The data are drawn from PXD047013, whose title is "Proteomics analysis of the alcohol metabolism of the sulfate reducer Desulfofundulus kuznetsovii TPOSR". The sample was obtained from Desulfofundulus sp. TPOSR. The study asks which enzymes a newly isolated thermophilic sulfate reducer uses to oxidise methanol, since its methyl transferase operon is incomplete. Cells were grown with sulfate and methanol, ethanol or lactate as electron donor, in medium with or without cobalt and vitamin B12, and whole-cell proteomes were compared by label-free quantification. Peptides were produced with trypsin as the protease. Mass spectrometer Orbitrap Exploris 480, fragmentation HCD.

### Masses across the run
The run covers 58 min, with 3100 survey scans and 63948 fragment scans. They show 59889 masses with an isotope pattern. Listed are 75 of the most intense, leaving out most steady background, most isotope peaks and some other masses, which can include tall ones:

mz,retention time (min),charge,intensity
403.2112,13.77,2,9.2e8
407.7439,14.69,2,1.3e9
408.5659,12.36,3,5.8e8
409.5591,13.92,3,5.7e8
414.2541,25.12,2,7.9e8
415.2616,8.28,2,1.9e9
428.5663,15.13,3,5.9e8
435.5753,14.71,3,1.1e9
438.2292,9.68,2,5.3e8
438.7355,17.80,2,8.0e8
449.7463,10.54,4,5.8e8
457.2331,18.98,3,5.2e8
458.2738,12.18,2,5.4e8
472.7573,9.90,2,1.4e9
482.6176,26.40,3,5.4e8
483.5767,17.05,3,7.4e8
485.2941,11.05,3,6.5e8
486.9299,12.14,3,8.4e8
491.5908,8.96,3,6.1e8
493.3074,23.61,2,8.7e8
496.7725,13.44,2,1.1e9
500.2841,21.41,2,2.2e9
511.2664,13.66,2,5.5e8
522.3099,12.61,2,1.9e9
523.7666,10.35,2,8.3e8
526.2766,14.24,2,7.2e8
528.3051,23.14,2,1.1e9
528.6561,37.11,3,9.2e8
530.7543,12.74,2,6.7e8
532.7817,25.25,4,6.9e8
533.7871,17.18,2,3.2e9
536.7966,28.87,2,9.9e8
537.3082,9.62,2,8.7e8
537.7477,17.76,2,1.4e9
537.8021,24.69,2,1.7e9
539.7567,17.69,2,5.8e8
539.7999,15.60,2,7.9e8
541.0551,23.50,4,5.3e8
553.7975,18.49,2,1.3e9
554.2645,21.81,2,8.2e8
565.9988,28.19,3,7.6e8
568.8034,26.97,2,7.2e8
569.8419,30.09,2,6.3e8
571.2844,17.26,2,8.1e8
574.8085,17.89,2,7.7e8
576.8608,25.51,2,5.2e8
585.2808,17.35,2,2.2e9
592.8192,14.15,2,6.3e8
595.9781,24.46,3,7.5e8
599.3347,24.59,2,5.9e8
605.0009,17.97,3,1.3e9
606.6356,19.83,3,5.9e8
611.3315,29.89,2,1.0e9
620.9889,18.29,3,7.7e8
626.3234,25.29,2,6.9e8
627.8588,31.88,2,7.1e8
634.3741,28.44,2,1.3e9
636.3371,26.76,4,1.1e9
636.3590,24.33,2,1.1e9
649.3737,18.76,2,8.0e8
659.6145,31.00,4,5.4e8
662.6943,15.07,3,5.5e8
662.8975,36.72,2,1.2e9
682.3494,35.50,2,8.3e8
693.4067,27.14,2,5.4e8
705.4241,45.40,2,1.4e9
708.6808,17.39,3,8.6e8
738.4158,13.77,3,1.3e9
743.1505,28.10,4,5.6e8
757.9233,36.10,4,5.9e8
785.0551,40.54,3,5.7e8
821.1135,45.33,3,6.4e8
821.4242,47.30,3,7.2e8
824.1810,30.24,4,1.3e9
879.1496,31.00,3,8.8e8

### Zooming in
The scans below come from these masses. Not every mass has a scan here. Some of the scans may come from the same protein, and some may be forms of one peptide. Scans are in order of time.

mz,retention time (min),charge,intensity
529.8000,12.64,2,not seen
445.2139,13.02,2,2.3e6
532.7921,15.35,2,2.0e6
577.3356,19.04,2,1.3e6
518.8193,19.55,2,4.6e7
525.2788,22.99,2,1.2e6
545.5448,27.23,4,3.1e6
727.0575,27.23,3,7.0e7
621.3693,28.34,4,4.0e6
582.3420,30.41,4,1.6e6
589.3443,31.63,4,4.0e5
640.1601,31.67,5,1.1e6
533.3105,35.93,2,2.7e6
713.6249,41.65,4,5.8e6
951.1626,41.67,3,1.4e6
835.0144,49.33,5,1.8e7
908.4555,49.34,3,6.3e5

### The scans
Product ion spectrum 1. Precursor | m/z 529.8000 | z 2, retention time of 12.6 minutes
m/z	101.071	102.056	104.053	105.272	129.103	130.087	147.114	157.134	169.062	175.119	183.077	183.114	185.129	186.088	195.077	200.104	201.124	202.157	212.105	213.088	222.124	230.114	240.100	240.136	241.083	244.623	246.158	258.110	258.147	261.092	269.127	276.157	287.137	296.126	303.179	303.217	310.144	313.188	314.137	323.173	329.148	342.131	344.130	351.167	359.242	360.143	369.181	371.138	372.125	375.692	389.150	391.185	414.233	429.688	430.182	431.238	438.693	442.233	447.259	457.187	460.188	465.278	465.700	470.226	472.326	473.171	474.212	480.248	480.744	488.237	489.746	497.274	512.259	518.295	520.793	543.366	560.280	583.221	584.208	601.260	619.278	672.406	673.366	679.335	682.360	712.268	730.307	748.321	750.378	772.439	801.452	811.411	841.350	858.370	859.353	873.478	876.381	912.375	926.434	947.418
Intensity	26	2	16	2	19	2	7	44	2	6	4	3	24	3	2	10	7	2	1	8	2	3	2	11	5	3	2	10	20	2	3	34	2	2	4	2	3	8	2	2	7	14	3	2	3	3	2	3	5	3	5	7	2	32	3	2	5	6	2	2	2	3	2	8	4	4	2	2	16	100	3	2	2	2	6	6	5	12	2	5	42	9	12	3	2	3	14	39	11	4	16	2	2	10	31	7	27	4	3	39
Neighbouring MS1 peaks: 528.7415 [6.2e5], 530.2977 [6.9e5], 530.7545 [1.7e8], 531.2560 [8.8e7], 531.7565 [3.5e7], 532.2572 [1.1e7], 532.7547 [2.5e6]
Plausible peptides:
1. EKEEAILAR (0.90)
From: Endoribonuclease YbeY (ybeY, A0A1M6A8H4, Desulfofundulus thermosubterraneus)
Ion assignments:
m/z 102.056: a1
m/z 175.119: y1
m/z 240.136: b2-H2O
m/z 246.158: y2
m/z 258.147: b2
m/z 359.242: y3
m/z 369.181: b3-H2O
m/z 465.278: y8^2+
m/z 472.326: y4
m/z 520.793: precursor-H2O^2+
m/z 543.366: y5
m/z 672.406: y6
m/z 801.452: y7

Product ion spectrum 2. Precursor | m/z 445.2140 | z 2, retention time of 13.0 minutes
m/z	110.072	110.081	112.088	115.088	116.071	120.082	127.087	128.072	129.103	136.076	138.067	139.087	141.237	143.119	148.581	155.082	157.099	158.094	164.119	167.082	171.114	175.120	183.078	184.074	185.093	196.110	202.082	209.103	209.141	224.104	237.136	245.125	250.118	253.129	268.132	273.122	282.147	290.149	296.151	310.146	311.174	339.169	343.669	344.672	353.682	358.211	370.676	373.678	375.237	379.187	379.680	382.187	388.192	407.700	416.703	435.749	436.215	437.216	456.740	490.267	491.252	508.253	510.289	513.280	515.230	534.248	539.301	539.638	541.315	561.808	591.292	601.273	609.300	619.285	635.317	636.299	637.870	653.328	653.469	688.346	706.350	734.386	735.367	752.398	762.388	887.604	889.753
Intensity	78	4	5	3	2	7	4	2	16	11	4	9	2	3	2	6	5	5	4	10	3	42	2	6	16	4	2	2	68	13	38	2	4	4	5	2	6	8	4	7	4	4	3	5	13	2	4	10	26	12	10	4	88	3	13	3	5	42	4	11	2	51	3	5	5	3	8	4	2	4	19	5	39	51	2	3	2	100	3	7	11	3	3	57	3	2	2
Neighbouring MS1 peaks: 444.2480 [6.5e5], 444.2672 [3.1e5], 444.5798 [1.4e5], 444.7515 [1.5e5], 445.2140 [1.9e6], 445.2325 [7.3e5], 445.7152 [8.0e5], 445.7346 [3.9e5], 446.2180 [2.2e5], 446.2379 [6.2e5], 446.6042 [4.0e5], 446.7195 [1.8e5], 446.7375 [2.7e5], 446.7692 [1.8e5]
Plausible peptides:
1. GGS[Dehydrated]PTAFDR (0.85)
2. anything else (0.15)
From: ATP-dependent 6-phosphofructokinase (pfkA, A0A1M6DFJ2, Desulfofundulus thermosubterraneus)
Ion assignments:
m/z 112.088: Imm-R-NH3
m/z 120.082: Imm-F
m/z 158.094: y1-NH3
m/z 175.120: y1
m/z 184.074: b3
m/z 224.104: internal-GS[Dehydrated]P
m/z 250.118: internal-S[Dehydrated]PT-H2O
m/z 268.132: internal-S[Dehydrated]PT
m/z 273.122: y2-NH3
m/z 290.149: y2
m/z 296.151: y5-H2O^2+
m/z 339.169: internal-S[Dehydrated]PTA
m/z 344.672: y6-H2O^2+
m/z 353.682: y6^2+
m/z 379.187: y7-H2O^2+
m/z 379.680: y7-NH3^2+
m/z 388.192: y7^2+
m/z 407.700: y8-H2O^2+
m/z 416.703: y8^2+
m/z 437.216: y3
m/z 508.253: y4
m/z 591.292: y5-H2O
m/z 609.300: y5
m/z 688.346: y6-H2O
m/z 706.350: y6

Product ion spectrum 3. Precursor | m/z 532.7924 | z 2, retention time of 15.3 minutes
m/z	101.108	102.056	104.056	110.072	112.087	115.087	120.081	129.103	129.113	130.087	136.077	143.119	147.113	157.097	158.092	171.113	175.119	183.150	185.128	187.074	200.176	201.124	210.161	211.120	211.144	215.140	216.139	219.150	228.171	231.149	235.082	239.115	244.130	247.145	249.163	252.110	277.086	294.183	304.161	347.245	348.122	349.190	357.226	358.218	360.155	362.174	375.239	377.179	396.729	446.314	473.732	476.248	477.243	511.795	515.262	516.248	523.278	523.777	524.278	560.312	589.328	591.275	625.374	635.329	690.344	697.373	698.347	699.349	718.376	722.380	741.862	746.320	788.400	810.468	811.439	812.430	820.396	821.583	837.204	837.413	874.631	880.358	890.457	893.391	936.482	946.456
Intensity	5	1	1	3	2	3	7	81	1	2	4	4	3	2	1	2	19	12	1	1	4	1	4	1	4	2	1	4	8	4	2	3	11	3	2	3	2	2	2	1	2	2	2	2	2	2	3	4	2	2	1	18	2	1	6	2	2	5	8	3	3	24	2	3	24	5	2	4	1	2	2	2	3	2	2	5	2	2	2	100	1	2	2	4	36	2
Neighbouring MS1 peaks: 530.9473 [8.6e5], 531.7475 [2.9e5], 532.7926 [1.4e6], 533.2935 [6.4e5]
Plausible peptides:
1. KVFVDVSDR (0.99)
From: ATP-dependent 6-phosphofructokinase (pfkA, A0A1M6DFJ2, Desulfofundulus thermosubterraneus)
Ion assignments:
m/z 101.108: a1
m/z 112.087: Imm-R-NH3
m/z 120.081: Imm-F
m/z 129.113: Imm-R
m/z 158.092: y1-NH3
m/z 175.119: y1
m/z 200.176: a2
m/z 210.161: b2-H2O
m/z 211.144: b2-NH3
m/z 219.150: internal-VF-CO
m/z 228.171: b2
m/z 247.145: internal-VF
m/z 347.245: a3
m/z 357.226: b3-H2O
m/z 358.218: b3-NH3
m/z 360.155: y3-NH3
m/z 362.174: internal-FVD
m/z 375.239: b3
m/z 377.179: y3
m/z 476.248: y4
m/z 524.278: precursor-NH3^2+
m/z 591.275: y5
m/z 690.344: y6
m/z 837.413: y7
m/z 890.457: b8
m/z 936.482: y8

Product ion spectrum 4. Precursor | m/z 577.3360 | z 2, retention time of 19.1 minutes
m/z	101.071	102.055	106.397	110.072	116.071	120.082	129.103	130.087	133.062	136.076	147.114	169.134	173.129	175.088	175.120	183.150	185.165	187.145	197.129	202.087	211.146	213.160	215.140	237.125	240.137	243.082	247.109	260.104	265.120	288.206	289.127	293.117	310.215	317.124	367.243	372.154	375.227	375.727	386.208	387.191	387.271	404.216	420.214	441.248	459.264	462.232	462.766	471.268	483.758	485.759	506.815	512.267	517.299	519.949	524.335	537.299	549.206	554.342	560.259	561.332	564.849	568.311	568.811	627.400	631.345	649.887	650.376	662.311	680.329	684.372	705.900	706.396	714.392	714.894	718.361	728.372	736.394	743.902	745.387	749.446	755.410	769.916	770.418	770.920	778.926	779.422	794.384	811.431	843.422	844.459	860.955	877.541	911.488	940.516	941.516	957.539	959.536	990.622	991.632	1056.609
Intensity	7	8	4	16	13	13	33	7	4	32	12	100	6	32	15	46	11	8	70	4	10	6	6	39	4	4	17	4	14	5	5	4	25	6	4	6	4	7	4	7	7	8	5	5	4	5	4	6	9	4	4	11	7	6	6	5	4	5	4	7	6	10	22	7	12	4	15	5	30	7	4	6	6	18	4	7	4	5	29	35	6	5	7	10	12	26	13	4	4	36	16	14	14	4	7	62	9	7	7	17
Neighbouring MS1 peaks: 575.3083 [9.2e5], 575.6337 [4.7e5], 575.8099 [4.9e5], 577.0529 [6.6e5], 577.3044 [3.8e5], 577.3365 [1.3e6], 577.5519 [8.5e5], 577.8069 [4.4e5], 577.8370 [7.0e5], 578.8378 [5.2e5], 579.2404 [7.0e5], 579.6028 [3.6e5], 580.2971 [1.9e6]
Plausible peptides:
1. PVLVNNLQEK (0.99)
From: Endoribonuclease YbeY (ybeY, A0A1M6A8H4, Desulfofundulus thermosubterraneus)
Ion assignments:
m/z 101.071: Imm-Q
m/z 102.055: Imm-E
m/z 129.103: y1-H2O
m/z 130.087: y1-NH3
m/z 147.114: y1
m/z 169.134: a2
m/z 197.129: b2
m/z 310.215: b3
m/z 386.208: y3-H2O
m/z 387.191: y3-NH3
m/z 404.216: y3
m/z 441.248: internal-LVNN
m/z 517.299: y4
m/z 631.345: y5
m/z 745.387: y6
m/z 844.459: y7
m/z 940.516: y8-NH3
m/z 957.539: y8
m/z 1056.609: y9

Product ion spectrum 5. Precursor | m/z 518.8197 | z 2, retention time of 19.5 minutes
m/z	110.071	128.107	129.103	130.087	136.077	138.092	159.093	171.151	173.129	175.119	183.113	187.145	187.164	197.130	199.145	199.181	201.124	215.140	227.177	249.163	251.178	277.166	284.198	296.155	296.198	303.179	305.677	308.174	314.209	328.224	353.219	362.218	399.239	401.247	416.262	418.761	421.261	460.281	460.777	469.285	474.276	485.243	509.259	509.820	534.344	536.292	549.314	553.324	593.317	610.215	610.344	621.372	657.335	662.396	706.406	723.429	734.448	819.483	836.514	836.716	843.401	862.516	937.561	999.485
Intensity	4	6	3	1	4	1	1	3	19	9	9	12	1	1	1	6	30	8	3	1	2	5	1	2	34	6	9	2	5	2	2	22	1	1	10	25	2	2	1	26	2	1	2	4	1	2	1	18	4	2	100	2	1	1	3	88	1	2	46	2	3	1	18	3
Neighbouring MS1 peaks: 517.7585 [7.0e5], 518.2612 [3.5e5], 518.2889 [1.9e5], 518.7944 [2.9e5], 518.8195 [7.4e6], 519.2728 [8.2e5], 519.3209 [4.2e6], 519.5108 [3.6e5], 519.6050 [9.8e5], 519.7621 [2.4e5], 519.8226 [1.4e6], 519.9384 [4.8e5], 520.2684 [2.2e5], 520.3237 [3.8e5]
Plausible peptides:
1. VTILGHLQR (0.99)
From: ATP-dependent 6-phosphofructokinase (pfkA, A0A1M6DFJ2, Desulfofundulus thermosubterraneus)
Ion assignments:
m/z 110.071: Imm-H
m/z 173.129: a2
m/z 175.119: y1
m/z 183.113: b2-H2O
m/z 187.145: internal-TI-CO
m/z 197.130: internal-TI-H2O
m/z 199.181: internal-IL-CO
m/z 201.124: b2
m/z 215.140: internal-TI
m/z 227.177: internal-IL
m/z 277.166: y4^2+
m/z 284.198: internal-ILG
m/z 296.198: b3-H2O
m/z 303.179: y2
m/z 305.677: y5^2+
m/z 308.174: internal-LGH
m/z 314.209: b3
m/z 328.224: internal-TIL
m/z 362.218: y6^2+
m/z 399.239: y3-NH3
m/z 416.262: y3
m/z 418.761: y7^2+
m/z 421.261: internal-ILGH
m/z 460.281: y8-H2O^2+
m/z 469.285: y8^2+
m/z 536.292: y4-NH3
m/z 553.324: y4
m/z 593.317: y5-NH3
m/z 610.344: y5
m/z 621.372: b6
m/z 706.406: y6-NH3
m/z 723.429: y6
m/z 819.483: y7-NH3
m/z 836.514: y7
m/z 862.516: b8
m/z 937.561: y8

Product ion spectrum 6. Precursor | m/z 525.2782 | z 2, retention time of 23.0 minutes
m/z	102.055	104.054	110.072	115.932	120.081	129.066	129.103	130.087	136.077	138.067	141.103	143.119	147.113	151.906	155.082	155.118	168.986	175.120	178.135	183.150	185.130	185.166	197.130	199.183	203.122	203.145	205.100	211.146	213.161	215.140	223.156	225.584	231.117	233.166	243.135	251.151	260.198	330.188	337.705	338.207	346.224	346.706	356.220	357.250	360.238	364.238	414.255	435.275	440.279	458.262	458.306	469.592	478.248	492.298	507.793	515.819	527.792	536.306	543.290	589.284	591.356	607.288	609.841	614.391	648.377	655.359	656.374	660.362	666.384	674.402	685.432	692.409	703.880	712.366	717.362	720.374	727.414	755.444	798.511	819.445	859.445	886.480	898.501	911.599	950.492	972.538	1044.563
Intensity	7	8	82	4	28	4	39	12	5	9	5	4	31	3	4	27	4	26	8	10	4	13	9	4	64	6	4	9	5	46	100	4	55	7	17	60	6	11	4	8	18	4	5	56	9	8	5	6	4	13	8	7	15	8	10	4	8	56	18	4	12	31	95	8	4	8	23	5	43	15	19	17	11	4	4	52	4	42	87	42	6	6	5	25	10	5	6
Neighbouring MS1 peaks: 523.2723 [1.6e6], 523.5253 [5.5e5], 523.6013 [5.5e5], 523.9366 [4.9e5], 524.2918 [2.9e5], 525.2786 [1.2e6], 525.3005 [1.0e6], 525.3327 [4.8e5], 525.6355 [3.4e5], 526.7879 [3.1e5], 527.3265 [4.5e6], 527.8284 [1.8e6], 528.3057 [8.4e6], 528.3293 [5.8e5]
Plausible peptides:
1. VMVLEVM[Oxidation]GR (0.99)
From: ATP-dependent 6-phosphofructokinase (pfkA, A0A1M6DFJ2, Desulfofundulus thermosubterraneus)
Ion assignments:
m/z 102.055: Imm-E
m/z 104.054: Imm-M
m/z 175.120: y1
m/z 203.122: a2
m/z 231.117: b2
m/z 330.188: b3
m/z 478.248: y4
m/z 543.290: y5-CH4SO
m/z 589.284: y5-H2O
m/z 607.288: y5
m/z 656.374: y6-CH4SO
m/z 720.374: y6
m/z 755.444: y7-CH4SO
m/z 819.445: y7
m/z 886.480: y8-CH4SO
m/z 950.492: y8

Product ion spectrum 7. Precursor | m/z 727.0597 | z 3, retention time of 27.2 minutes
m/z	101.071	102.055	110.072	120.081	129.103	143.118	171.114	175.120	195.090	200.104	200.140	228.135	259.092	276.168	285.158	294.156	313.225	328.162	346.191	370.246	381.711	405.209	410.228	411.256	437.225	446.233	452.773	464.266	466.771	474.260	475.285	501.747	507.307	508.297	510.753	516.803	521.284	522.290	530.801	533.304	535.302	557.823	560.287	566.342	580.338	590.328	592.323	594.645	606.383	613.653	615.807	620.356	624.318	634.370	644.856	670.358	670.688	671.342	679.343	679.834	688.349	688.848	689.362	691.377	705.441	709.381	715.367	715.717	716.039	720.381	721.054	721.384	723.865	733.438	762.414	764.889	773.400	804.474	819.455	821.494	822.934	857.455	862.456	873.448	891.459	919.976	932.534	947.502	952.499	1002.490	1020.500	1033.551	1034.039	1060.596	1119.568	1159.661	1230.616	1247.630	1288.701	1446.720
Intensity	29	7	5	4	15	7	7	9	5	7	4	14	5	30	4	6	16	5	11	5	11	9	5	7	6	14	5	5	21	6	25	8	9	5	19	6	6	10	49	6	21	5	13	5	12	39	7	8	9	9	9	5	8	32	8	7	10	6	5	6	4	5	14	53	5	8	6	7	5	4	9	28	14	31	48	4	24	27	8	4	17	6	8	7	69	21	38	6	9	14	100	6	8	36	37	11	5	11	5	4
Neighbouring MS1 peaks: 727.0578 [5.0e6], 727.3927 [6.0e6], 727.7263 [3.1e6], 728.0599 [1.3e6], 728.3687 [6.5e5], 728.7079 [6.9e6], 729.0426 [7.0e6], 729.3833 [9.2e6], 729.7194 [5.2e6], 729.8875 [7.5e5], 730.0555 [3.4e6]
Plausible peptides:
1. LGGIGHVVAQQVEEATGKETR (0.99)
From: ATP-dependent 6-phosphofructokinase (pfkA, A0A1M6DFJ2, Desulfofundulus thermosubterraneus)
Ion assignments:
m/z 101.071: Imm-Q
m/z 102.055: Imm-E
m/z 110.072: Imm-H
m/z 143.118: a2
m/z 171.114: b2
m/z 175.120: y1
m/z 195.090: internal-GH
m/z 200.104: internal-AQ
m/z 200.140: a3
m/z 228.135: b3
m/z 259.092: internal-EE
m/z 276.168: y2
m/z 285.158: internal-GGIG
m/z 294.156: internal-GHV
m/z 328.162: internal-AQQ
m/z 346.191: y6^2+
m/z 381.711: y7^2+
m/z 405.209: y3
m/z 437.225: y8-H2O^2+
m/z 446.233: y8^2+
m/z 466.771: b10^2+
m/z 501.747: y9-H2O^2+
m/z 507.307: a6
m/z 510.753: y9^2+
m/z 522.290: b11-NH3^2+
m/z 530.801: b11^2+
m/z 533.304: y4
m/z 535.302: b6
m/z 560.287: y10^2+
m/z 580.338: b12^2+
m/z 590.328: y5
m/z 615.807: y11-NH3^2+
m/z 624.318: y11^2+
m/z 634.370: b7
m/z 644.856: b13^2+
m/z 670.358: y19^3+
m/z 670.688: y19^3+ isotope
m/z 679.343: y12-H2O^2+
m/z 679.834: y12-NH3^2+
m/z 688.349: y12^2+
m/z 688.848: y12^2+ isotope
m/z 689.362: y20^3+
m/z 691.377: y6
m/z 705.441: a8
m/z 709.381: b14^2+
m/z 721.054: precursor-H2O^3+
m/z 721.384: precursor-NH3^3+
m/z 723.865: y13^2+
m/z 733.438: b8
m/z 762.414: y7
m/z 764.889: y14-NH3^2+
m/z 773.400: y14^2+
m/z 804.474: b9
m/z 822.934: y15^2+
m/z 873.448: y8-H2O
m/z 891.459: y8
m/z 919.976: y17^2+
m/z 932.534: b10
m/z 952.499: b19^2+
m/z 1002.490: y9-H2O
m/z 1020.500: y9
m/z 1060.596: b11
m/z 1119.568: y10
m/z 1159.661: b12
m/z 1247.630: y11
m/z 1288.701: b13
m/z 1446.720: y13

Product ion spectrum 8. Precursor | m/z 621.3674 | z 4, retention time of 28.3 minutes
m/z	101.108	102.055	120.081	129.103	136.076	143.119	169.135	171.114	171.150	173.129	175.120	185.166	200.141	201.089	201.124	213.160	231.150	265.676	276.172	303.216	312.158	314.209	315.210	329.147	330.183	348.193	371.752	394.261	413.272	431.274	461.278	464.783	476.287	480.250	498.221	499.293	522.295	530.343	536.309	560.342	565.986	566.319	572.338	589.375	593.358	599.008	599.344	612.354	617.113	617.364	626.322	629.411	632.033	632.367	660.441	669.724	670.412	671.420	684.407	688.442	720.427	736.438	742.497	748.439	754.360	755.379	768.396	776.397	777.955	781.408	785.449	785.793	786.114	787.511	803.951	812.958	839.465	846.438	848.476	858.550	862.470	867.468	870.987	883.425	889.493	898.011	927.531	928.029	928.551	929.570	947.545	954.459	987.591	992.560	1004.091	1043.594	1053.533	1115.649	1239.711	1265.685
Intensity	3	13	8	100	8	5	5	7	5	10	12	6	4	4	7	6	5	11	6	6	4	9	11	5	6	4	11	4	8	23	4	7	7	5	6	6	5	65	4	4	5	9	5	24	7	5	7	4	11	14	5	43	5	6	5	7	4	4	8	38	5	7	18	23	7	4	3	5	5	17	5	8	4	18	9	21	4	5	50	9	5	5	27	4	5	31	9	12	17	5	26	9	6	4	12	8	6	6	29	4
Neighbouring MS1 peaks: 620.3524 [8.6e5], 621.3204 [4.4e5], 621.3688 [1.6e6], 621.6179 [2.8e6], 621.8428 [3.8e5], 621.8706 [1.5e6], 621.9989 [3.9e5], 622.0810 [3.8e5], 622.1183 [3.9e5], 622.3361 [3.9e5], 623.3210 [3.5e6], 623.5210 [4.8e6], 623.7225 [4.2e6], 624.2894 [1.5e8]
Plausible peptides:
1. KFSIIVVAEGAKPVDGELVVQKR (0.99)
From: ATP-dependent 6-phosphofructokinase (pfkA, A0A1M6DFJ2, Desulfofundulus thermosubterraneus)
Ion assignments:
m/z 101.108: a1
m/z 102.055: Imm-E
m/z 120.081: Imm-F
m/z 143.119: internal-VA-CO
m/z 171.114: internal-VA
m/z 173.129: internal-SI-CO
m/z 175.120: y1
m/z 185.166: internal-IV-CO
m/z 200.141: internal-AK
m/z 201.089: internal-AE
m/z 201.124: internal-SI
m/z 213.160: internal-IV
m/z 265.676: y4^2+
m/z 276.172: b2
m/z 303.216: y2
m/z 312.158: internal-PVD
m/z 314.209: internal-SII
m/z 315.210: y5^2+
m/z 329.147: internal-AEGA
m/z 330.183: internal-FSI-H2O
m/z 348.193: internal-FSI
m/z 371.752: y6^2+
m/z 394.261: b7^2+
m/z 431.274: y3
m/z 461.278: internal-FSII
m/z 464.783: y8^2+
m/z 476.287: b4
m/z 498.221: internal-PVDGE
m/z 499.293: y14^3+
m/z 522.295: y9^2+
m/z 530.343: y4
m/z 565.986: y16^3+
m/z 566.319: y16^3+ isotope
m/z 589.375: b5
m/z 599.008: y17^3+
m/z 599.344: y17^3+ isotope
m/z 617.113: precursor-NH3^4+
m/z 617.364: precursor-NH3^4+ isotope
m/z 629.411: y5
m/z 632.033: y18^3+
m/z 632.367: y18^3+ isotope
m/z 669.724: y19^3+
m/z 671.420: b6-NH3
m/z 684.407: y12^2+
m/z 688.442: b6
m/z 736.438: y21^3+
m/z 742.497: y6
m/z 748.439: y14^2+
m/z 777.955: b15^2+
m/z 785.449: y22^3+
m/z 787.511: b7
m/z 803.951: y15-H2O^2+
m/z 812.958: y15^2+
m/z 839.465: y16-H2O^2+
m/z 848.476: y16^2+
m/z 858.550: b8
m/z 862.470: b17-NH3^2+
m/z 870.987: b17^2+
m/z 889.493: y17-NH3^2+
m/z 898.011: y17^2+
m/z 927.531: b18^2+
m/z 928.029: b18^2+ isotope
m/z 947.545: y18^2+
m/z 987.591: b9
m/z 1004.091: y19^2+
m/z 1043.594: y9
m/z 1115.649: b11
m/z 1239.711: y11

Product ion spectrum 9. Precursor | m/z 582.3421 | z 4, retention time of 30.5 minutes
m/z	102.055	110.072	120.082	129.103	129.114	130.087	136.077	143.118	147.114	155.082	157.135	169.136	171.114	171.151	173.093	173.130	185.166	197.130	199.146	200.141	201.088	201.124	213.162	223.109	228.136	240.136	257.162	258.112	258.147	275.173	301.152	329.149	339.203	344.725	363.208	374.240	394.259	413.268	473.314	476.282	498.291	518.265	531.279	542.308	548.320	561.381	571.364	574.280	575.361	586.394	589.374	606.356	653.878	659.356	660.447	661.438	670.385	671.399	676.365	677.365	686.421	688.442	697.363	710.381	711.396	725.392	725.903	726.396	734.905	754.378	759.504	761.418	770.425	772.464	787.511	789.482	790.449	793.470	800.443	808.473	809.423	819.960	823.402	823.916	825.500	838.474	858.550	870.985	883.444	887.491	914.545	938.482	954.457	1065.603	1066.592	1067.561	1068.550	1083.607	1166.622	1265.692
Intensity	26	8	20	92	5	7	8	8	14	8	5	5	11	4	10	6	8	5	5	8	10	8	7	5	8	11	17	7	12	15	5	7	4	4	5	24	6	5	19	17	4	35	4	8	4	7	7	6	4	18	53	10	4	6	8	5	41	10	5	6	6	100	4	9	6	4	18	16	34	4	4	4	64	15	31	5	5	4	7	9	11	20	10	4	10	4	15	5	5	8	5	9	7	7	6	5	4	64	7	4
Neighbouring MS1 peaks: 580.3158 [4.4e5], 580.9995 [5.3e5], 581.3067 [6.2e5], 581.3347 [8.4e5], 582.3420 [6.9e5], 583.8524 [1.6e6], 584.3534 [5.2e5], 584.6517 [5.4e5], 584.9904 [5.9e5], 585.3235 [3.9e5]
Compared with scan 8, this peptide measures about 156.10 Da lighter. The peaks in common include scan 8's b5, b6, b7, b7^2+, b8 and b17^2+. Moved by the same mass: that scan's y2 to 147.114 (y1 here), y3 to 275.173 (y2 here), y4 to 374.240 (y3 here), y5 to 473.314 (y4 here), y6 to 586.394 (y5 here).
Plausible peptides:
1. KFSIIVVAEGAKPVDGELVVQK (0.99)
From: ATP-dependent 6-phosphofructokinase (pfkA, A0A1M6DFJ2, Desulfofundulus thermosubterraneus)
Ion assignments:
m/z 102.055: Imm-E
m/z 120.082: Imm-F
m/z 129.103: y1-H2O
m/z 130.087: y1-NH3
m/z 143.118: internal-VA-CO
m/z 147.114: y1
m/z 169.136: internal-PV-CO
m/z 171.114: internal-VA
m/z 171.151: internal-VV-CO
m/z 173.093: internal-AE-CO
m/z 173.130: internal-SI-CO
m/z 185.166: internal-IV-CO
m/z 197.130: internal-PV
m/z 199.146: internal-VV
m/z 200.141: internal-AK
m/z 201.088: internal-AE
m/z 201.124: internal-SI
m/z 213.162: internal-IV
m/z 228.136: internal-VQ
m/z 257.162: y2-H2O
m/z 258.112: internal-AEG
m/z 258.147: y2-NH3
m/z 275.173: y2
m/z 329.149: internal-AEGA
m/z 344.725: b6^2+
m/z 363.208: b3
m/z 374.240: y3
m/z 394.259: b7^2+
m/z 473.314: y4
m/z 542.308: y10^2+
m/z 561.381: a5
m/z 571.364: b5-H2O
m/z 586.394: y5
m/z 589.374: b5
m/z 606.356: y11^2+
m/z 660.447: a6
m/z 670.385: y13^2+
m/z 688.442: b6
m/z 725.903: y14-H2O^2+
m/z 726.396: y14-NH3^2+
m/z 734.905: y14^2+
m/z 761.418: y15-H2O^2+
m/z 770.425: y15^2+
m/z 772.464: y7
m/z 787.511: b7
m/z 819.960: y16^2+
m/z 858.550: b8
m/z 870.985: b17^2+
m/z 887.491: y8
m/z 1065.603: y10-H2O
m/z 1066.592: y10-NH3
m/z 1083.607: y10

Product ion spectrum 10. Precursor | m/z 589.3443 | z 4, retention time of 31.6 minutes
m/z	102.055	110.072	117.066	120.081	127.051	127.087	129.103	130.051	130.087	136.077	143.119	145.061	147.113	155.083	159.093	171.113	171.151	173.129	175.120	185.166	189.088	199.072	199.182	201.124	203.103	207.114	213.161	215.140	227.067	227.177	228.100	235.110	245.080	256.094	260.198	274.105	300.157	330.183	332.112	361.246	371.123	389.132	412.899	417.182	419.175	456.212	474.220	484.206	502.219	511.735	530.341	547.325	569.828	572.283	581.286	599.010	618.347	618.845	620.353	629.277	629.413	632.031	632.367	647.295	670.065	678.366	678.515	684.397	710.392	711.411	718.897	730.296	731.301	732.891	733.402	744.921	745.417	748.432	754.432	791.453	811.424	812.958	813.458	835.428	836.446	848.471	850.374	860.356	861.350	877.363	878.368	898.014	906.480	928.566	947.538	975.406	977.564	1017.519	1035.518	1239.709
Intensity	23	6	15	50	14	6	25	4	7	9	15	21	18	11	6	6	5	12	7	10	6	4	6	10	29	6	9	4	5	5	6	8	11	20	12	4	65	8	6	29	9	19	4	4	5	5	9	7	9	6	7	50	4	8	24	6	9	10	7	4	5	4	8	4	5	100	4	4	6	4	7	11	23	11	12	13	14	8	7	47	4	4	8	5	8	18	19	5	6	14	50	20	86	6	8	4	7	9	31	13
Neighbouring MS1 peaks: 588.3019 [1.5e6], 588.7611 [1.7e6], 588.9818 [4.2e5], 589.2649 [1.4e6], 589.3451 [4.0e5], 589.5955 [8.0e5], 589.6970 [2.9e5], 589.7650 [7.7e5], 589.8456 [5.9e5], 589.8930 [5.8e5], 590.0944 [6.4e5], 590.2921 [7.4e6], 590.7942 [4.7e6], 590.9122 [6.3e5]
Relative to scan 8, the neutral mass is about 128.09 Da lighter. Shared peaks include scan 8's y12^2+, y14^2+, y15^2+, y16^2+, y17^2+, y17^3+, y18^2+ and y18^3+.
Plausible peptides:
1. FSIIVVAEGAKPVDGELVVQKR (0.99)
From: ATP-dependent 6-phosphofructokinase (pfkA, A0A1M6DFJ2, Desulfofundulus thermosubterraneus)
Ion assignments:
m/z 102.055: Imm-E
m/z 120.081: Imm-F
m/z 175.120: y1
m/z 207.114: a2
m/z 235.110: b2
m/z 330.183: b3-H2O
m/z 530.341: y4
m/z 599.010: y17^3+
m/z 620.353: y11^2+
m/z 629.413: y5
m/z 632.031: y18^3+
m/z 632.367: y18^3+ isotope
m/z 684.397: y12^2+
m/z 711.411: y13-NH3^2+
m/z 733.402: b15-H2O^2+
m/z 748.432: y14^2+
m/z 812.958: y15^2+
m/z 813.458: y15^2+ isotope
m/z 848.471: y16^2+
m/z 898.014: y17^2+
m/z 928.566: y8
m/z 947.538: y18^2+
m/z 1239.709: y11
Probably mixed in: GSEDIMWTIK/2 at m/z 590.29, with b2 145.061, y1 147.113, y2 260.198, b3 274.105, y3 361.246, b4 389.132, b5 502.219, y4 547.325, y5 678.366, y6 791.453, y7 906.480, y8 1035.518

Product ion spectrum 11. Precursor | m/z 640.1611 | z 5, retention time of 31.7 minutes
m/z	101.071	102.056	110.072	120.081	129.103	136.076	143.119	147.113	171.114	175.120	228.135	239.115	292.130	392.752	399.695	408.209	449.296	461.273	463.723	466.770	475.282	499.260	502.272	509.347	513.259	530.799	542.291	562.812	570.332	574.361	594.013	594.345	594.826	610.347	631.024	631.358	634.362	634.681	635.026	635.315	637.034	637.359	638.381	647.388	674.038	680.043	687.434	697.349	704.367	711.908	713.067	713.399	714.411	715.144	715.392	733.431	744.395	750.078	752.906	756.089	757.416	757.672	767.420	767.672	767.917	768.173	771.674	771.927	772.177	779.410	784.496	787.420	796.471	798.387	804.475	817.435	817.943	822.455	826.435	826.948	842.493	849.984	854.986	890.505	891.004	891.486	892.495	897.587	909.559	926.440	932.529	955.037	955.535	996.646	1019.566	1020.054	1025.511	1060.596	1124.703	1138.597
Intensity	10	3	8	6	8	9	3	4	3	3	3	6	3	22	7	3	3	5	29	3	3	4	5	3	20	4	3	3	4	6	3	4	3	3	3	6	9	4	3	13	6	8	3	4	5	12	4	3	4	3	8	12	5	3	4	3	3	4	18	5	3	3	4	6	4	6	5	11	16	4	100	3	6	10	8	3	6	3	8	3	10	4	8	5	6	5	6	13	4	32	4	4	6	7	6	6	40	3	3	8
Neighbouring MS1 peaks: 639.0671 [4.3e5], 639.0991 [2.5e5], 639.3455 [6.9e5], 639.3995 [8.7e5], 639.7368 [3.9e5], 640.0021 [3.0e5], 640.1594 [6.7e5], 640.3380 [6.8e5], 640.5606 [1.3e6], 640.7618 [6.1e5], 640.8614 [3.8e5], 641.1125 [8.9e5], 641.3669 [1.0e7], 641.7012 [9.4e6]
Against scan 7, the neutral mass is about 1017.61 Da heavier. The peaks in common include that scan's b7, b8, b9, b10, b10^2+, b11, b11^2+ and y1. Shifted by that mass, divided by the ion's charge: scan 7's y6^2+ to 854.986 (y15^2+ here), y7^2+ to 890.505 (y16^2+ here), y8^2+ to 955.037 (y17^2+ here), y9^2+ to 1019.566 (y18^2+ here).
Plausible peptides:
1. LGGIGHVVAQQVEEATGKETRVTILGHLQR (0.99)
From: ATP-dependent 6-phosphofructokinase (pfkA, A0A1M6DFJ2, Desulfofundulus thermosubterraneus)
Ion assignments:
m/z 101.071: Imm-Q
m/z 102.056: Imm-E
m/z 110.072: Imm-H
m/z 143.119: a2
m/z 171.114: b2
m/z 175.120: y1
m/z 228.135: b3
m/z 466.770: b10^2+
m/z 530.799: b11^2+
m/z 570.332: y15^3+
m/z 594.013: y16^3+
m/z 594.345: y16^3+ isotope
m/z 610.347: y5
m/z 634.362: b7
m/z 637.034: y17^3+
m/z 638.381: y11-H2O^2+
m/z 647.388: y11^2+
m/z 680.043: y18^3+
m/z 711.908: y12^2+
m/z 713.067: y19^3+
m/z 713.399: y19^3+ isotope
m/z 733.431: b8
m/z 804.475: b9
m/z 854.986: y15^2+
m/z 890.505: y16^2+
m/z 891.004: y16^2+ isotope
m/z 932.529: b10
m/z 955.037: y17^2+
m/z 955.535: y17^2+ isotope
m/z 1019.566: y18^2+
m/z 1060.596: b11

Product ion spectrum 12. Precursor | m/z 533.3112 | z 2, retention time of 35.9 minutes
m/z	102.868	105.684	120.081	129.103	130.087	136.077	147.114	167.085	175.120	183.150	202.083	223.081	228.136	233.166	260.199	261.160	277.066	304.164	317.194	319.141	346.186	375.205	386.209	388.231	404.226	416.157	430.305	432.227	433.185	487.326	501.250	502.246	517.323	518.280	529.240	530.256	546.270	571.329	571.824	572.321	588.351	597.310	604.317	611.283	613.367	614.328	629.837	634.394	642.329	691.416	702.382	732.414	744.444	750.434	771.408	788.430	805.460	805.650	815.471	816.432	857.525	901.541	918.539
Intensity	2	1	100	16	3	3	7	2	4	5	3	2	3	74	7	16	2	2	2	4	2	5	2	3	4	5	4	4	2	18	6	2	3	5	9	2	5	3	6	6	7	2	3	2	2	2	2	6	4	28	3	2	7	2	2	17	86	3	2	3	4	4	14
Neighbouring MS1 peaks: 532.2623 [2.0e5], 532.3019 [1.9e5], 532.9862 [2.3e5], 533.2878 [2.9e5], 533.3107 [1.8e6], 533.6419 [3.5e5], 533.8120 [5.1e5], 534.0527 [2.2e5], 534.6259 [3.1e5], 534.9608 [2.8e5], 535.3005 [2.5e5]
Plausible peptides:
1. FLNGFGGLIK (0.99)
From: ATP-dependent 6-phosphofructokinase (pfkA, A0A1M6DFJ2, Desulfofundulus thermosubterraneus)
Ion assignments:
m/z 120.081: Imm-F
m/z 129.103: y1-H2O
m/z 130.087: y1-NH3
m/z 147.114: y1
m/z 228.136: internal-LN
m/z 233.166: a2
m/z 260.199: y2
m/z 261.160: b2
m/z 319.141: internal-NGF
m/z 375.205: b3
m/z 430.305: y4
m/z 432.227: b4
m/z 487.326: y5
m/z 634.394: y6
m/z 691.416: y7
m/z 788.430: y8-NH3
m/z 805.460: y8
m/z 918.539: y9

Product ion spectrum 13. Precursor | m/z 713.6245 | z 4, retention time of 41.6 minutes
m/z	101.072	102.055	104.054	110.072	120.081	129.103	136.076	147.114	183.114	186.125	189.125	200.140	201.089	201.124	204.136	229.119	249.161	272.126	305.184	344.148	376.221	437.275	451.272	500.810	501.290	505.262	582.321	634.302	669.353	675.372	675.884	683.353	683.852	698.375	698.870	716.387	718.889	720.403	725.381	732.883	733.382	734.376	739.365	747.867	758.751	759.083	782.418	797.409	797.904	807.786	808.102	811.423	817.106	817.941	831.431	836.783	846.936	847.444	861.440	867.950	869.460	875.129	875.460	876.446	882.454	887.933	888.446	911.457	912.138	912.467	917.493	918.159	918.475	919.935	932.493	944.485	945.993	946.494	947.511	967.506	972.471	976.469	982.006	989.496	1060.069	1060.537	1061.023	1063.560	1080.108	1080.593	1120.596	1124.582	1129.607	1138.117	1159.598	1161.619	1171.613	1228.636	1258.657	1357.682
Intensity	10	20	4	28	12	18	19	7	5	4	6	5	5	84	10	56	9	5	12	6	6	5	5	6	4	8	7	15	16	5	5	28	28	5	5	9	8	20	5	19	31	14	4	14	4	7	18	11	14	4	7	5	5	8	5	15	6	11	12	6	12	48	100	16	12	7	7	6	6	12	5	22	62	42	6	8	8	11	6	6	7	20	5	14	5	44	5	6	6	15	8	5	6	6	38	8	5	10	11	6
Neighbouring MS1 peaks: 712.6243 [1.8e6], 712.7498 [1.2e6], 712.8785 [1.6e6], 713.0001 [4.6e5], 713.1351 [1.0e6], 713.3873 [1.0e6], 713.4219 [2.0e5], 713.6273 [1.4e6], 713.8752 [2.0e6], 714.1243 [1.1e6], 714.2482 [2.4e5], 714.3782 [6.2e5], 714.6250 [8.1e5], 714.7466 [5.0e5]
Plausible peptides:
1. VEDSFDPIRLGGIGHVVAQQVEEATGK (0.99)
From: ATP-dependent 6-phosphofructokinase (pfkA, A0A1M6DFJ2, Desulfofundulus thermosubterraneus)
Ion assignments:
m/z 101.072: Imm-Q
m/z 102.055: Imm-E
m/z 110.072: Imm-H
m/z 120.081: Imm-F
m/z 129.103: y1-H2O
m/z 147.114: y1
m/z 186.125: y2-H2O
m/z 201.124: a2
m/z 204.136: y2
m/z 229.119: b2
m/z 305.184: y3
m/z 344.148: b3
m/z 376.221: y4
m/z 505.262: y5
m/z 634.302: y6
m/z 698.375: y13^2+
m/z 698.870: y13^2+ isotope
m/z 720.403: y21^3+
m/z 733.382: y7
m/z 758.751: y22^3+
m/z 759.083: y22^3+ isotope
m/z 797.409: b15^2+
m/z 797.904: b15^2+ isotope
m/z 807.786: y23^3+
m/z 831.431: y17-H2O^2+
m/z 836.783: y24^3+
m/z 846.936: b16^2+
m/z 847.444: b16^2+ isotope
m/z 861.440: y8
m/z 875.129: y25^3+
m/z 875.460: y25^3+ isotope
m/z 972.471: y9-NH3
m/z 989.496: y9
m/z 1060.069: b20^2+
m/z 1060.537: y10
m/z 1080.108: y21^2+
m/z 1159.598: y11
m/z 1258.657: y12

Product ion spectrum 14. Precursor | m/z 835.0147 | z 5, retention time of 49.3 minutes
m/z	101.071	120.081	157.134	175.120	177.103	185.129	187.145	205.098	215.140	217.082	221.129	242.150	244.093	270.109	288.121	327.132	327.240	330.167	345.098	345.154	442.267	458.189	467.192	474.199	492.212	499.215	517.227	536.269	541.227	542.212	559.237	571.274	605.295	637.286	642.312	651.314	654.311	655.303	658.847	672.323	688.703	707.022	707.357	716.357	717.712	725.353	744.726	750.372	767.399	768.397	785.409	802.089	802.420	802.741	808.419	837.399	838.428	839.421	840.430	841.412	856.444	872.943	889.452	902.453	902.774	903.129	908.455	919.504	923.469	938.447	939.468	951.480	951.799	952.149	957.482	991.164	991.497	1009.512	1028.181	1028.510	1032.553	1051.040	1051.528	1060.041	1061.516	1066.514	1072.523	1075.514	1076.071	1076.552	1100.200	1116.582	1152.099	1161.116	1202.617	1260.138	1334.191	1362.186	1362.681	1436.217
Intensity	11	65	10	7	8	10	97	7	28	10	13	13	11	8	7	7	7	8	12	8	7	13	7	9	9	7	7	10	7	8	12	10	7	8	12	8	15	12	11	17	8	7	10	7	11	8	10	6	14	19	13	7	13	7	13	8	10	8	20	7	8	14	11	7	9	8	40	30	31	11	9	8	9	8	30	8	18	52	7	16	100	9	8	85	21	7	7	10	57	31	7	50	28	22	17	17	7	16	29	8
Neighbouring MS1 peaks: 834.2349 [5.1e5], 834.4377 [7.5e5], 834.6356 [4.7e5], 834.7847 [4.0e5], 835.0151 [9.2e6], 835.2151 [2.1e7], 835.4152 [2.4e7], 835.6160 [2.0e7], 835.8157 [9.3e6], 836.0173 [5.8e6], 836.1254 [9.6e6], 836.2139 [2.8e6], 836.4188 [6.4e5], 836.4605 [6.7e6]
Plausible peptides:
1. TIDNDLLATDQTFGFDTALTTATEALDKLHTTAESHHR (0.99)
From: ATP-dependent 6-phosphofructokinase (pfkA, A0A1M6DFJ2, Desulfofundulus thermosubterraneus)
Ion assignments:
m/z 101.071: Imm-Q
m/z 120.081: Imm-F
m/z 157.134: internal-LA-CO
m/z 175.120: y1
m/z 177.103: internal-FG-CO
m/z 185.129: internal-LA
m/z 187.145: a2
m/z 205.098: internal-FG
m/z 215.140: b2
m/z 217.082: internal-TD
m/z 244.093: internal-DQ
m/z 270.109: internal-ATD-H2O
m/z 288.121: internal-ATD
m/z 330.167: b3
m/z 458.189: internal-IDND
m/z 467.192: internal-FGFD
m/z 492.212: internal-DQTF
m/z 536.269: y4
m/z 541.227: b5-H2O
m/z 542.212: b5-NH3
m/z 559.237: b5
m/z 654.311: b6-H2O
m/z 655.303: b6-NH3
m/z 658.847: y11^2+
m/z 672.323: b6
m/z 707.022: y19^3+
m/z 707.357: y12-H2O^2+
m/z 716.357: y12^2+
m/z 744.726: y20^3+
m/z 767.399: b7-H2O
m/z 768.397: y21^3+
m/z 785.409: b7
m/z 802.089: y22^3+
m/z 802.420: y22^3+ isotope
m/z 808.419: y14^2+
m/z 837.399: y7
m/z 838.428: b8-H2O
m/z 839.421: b8-NH3
m/z 840.430: y23^3+
m/z 856.444: b8
m/z 872.943: y15^2+
m/z 889.452: y24^3+
m/z 908.455: y25^3+
m/z 923.469: y16^2+
m/z 938.447: y8
m/z 939.468: b9-H2O
m/z 957.482: b9
m/z 991.164: y27^3+
m/z 991.497: y27^3+ isotope
m/z 1009.512: y18^2+
m/z 1051.040: y19-H2O^2+
m/z 1051.528: y19-NH3^2+
m/z 1060.041: y19^2+
m/z 1072.523: b10
m/z 1075.514: y9
m/z 1116.582: y20^2+
m/z 1152.099: y21^2+
m/z 1202.617: y22^2+
m/z 1260.138: y23^2+
m/z 1362.186: y25^2+
m/z 1362.681: y25^2+ isotope

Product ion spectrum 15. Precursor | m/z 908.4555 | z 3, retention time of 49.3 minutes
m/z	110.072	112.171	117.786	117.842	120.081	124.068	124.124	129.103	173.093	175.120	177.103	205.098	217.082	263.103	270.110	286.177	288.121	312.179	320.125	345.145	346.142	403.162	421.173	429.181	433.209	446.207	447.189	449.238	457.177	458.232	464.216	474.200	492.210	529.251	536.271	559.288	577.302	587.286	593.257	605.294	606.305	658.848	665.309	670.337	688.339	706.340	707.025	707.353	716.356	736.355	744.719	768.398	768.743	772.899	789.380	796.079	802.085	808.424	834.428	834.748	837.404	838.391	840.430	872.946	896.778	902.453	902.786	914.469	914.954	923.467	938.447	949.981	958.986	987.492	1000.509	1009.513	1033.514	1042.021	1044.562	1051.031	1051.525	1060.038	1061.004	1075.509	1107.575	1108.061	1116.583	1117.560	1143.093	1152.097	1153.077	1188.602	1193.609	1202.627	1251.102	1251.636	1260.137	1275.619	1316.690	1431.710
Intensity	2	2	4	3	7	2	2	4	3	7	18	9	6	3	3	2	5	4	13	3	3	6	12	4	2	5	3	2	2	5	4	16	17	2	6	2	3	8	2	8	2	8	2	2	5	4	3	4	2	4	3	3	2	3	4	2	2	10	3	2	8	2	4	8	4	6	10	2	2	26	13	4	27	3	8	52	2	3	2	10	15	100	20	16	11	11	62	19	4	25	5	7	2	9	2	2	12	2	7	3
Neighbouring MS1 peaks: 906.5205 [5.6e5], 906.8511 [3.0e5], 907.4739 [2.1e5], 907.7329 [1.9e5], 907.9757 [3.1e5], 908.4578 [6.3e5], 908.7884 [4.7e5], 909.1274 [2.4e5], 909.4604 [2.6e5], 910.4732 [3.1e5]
Relative to scan 14, the neutral mass is about 1447.69 Da lighter. The peaks in common include that scan's y18^2+, y19^2+, y20^2+, y21^2+, y22^2+, y22^3+, y23^2+ and y23^3+.
Plausible peptides:
1. GFDTALTTATEALDKLHTTAESHHR (0.99)
From: ATP-dependent 6-phosphofructokinase (pfkA, A0A1M6DFJ2, Desulfofundulus thermosubterraneus)
Ion assignments:
m/z 110.072: Imm-H
m/z 120.081: Imm-F
m/z 173.093: internal-TA
m/z 175.120: y1
m/z 177.103: a2
m/z 205.098: b2
m/z 217.082: internal-DT
m/z 263.103: internal-FD
m/z 270.110: internal-DTA-H2O
m/z 286.177: internal-TAL
m/z 288.121: internal-DTA
m/z 312.179: y2
m/z 320.125: b3
m/z 403.162: b4-H2O
m/z 421.173: b4
m/z 449.238: y3
m/z 464.216: a5
m/z 474.200: b5-H2O
m/z 492.210: b5
m/z 529.251: y9-H2O^2+
m/z 536.271: y4
m/z 577.302: a6
m/z 587.286: b6-H2O
m/z 605.294: b6
m/z 658.848: y11^2+
m/z 665.309: y5
m/z 688.339: b7-H2O
m/z 706.340: b7
m/z 707.353: y12-H2O^2+
m/z 716.356: y12^2+
m/z 736.355: y6
m/z 772.899: y13^2+
m/z 789.380: b8-H2O
m/z 802.085: y22^3+
m/z 808.424: y14^2+
m/z 837.404: y7
m/z 840.430: y23^3+
m/z 872.946: y15^2+
m/z 902.453: precursor-H2O^3+
m/z 902.786: precursor-NH3^3+
m/z 914.469: y16-H2O^2+
m/z 914.954: y16-NH3^2+
m/z 923.467: y16^2+
m/z 938.447: y8
m/z 949.981: y17-H2O^2+
m/z 958.986: y17^2+
m/z 1000.509: y18-H2O^2+
m/z 1009.513: y18^2+
m/z 1051.031: y19-H2O^2+
m/z 1051.525: y19-NH3^2+
m/z 1060.038: y19^2+
m/z 1075.509: y9
m/z 1107.575: y20-H2O^2+
m/z 1108.061: y20-NH3^2+
m/z 1116.583: y20^2+
m/z 1143.093: y21-H2O^2+
m/z 1152.097: y21^2+
m/z 1188.602: y10
m/z 1193.609: y22-H2O^2+
m/z 1202.627: y22^2+
m/z 1260.137: y23^2+
m/z 1316.690: y11
m/z 1431.710: y12

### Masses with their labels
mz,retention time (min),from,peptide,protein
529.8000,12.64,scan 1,EKEEAILAR,ybeY
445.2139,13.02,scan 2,GGS[Dehydrated]PTAFDR,pfkA
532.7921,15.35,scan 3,KVFVDVSDR,pfkA
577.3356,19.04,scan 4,PVLVNNLQEK,ybeY
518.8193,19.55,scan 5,VTILGHLQR,pfkA
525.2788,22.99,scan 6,VMVLEVM[Oxidation]GR,pfkA
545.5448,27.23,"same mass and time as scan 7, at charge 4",LGGIGHVVAQQVEEATGKETR,pfkA
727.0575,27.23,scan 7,LGGIGHVVAQQVEEATGKETR,pfkA
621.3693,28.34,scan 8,KFSIIVVAEGAKPVDGELVVQKR,pfkA
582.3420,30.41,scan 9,KFSIIVVAEGAKPVDGELVVQK,pfkA
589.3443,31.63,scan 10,FSIIVVAEGAKPVDGELVVQKR,pfkA
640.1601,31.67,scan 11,LGGIGHVVAQQVEEATGKETRVTILGHLQR,pfkA
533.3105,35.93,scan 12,FLNGFGGLIK,pfkA
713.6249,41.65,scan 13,VEDSFDPIRLGGIGHVVAQQVEEATGK,pfkA
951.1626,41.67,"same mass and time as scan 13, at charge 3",VEDSFDPIRLGGIGHVVAQQVEEATGK,pfkA
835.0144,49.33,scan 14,TIDNDLLATDQTFGFDTALTTATEALDKLHTTAESHHR,pfkA
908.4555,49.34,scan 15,GFDTALTTATEALDKLHTTAESHHR,pfkA

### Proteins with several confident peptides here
- Scans 1 and 4: 2 peptides of Endoribonuclease YbeY (ybeY, A0A1M6A8H4, Desulfofundulus thermosubterraneus). These scans cover residues 2-11 and 139-147 of its 152 residues.
- Scans 2, 3, 5, 6, 7, 8, 9, 10, 11, 12, 13, 14 and 15: 13 peptides of ATP-dependent 6-phosphofructokinase (pfkA, A0A1M6DFJ2, Desulfofundulus thermosubterraneus). These scans cover residues 44-53, 94-102, 143-189 and 232-302 of its 366 residues.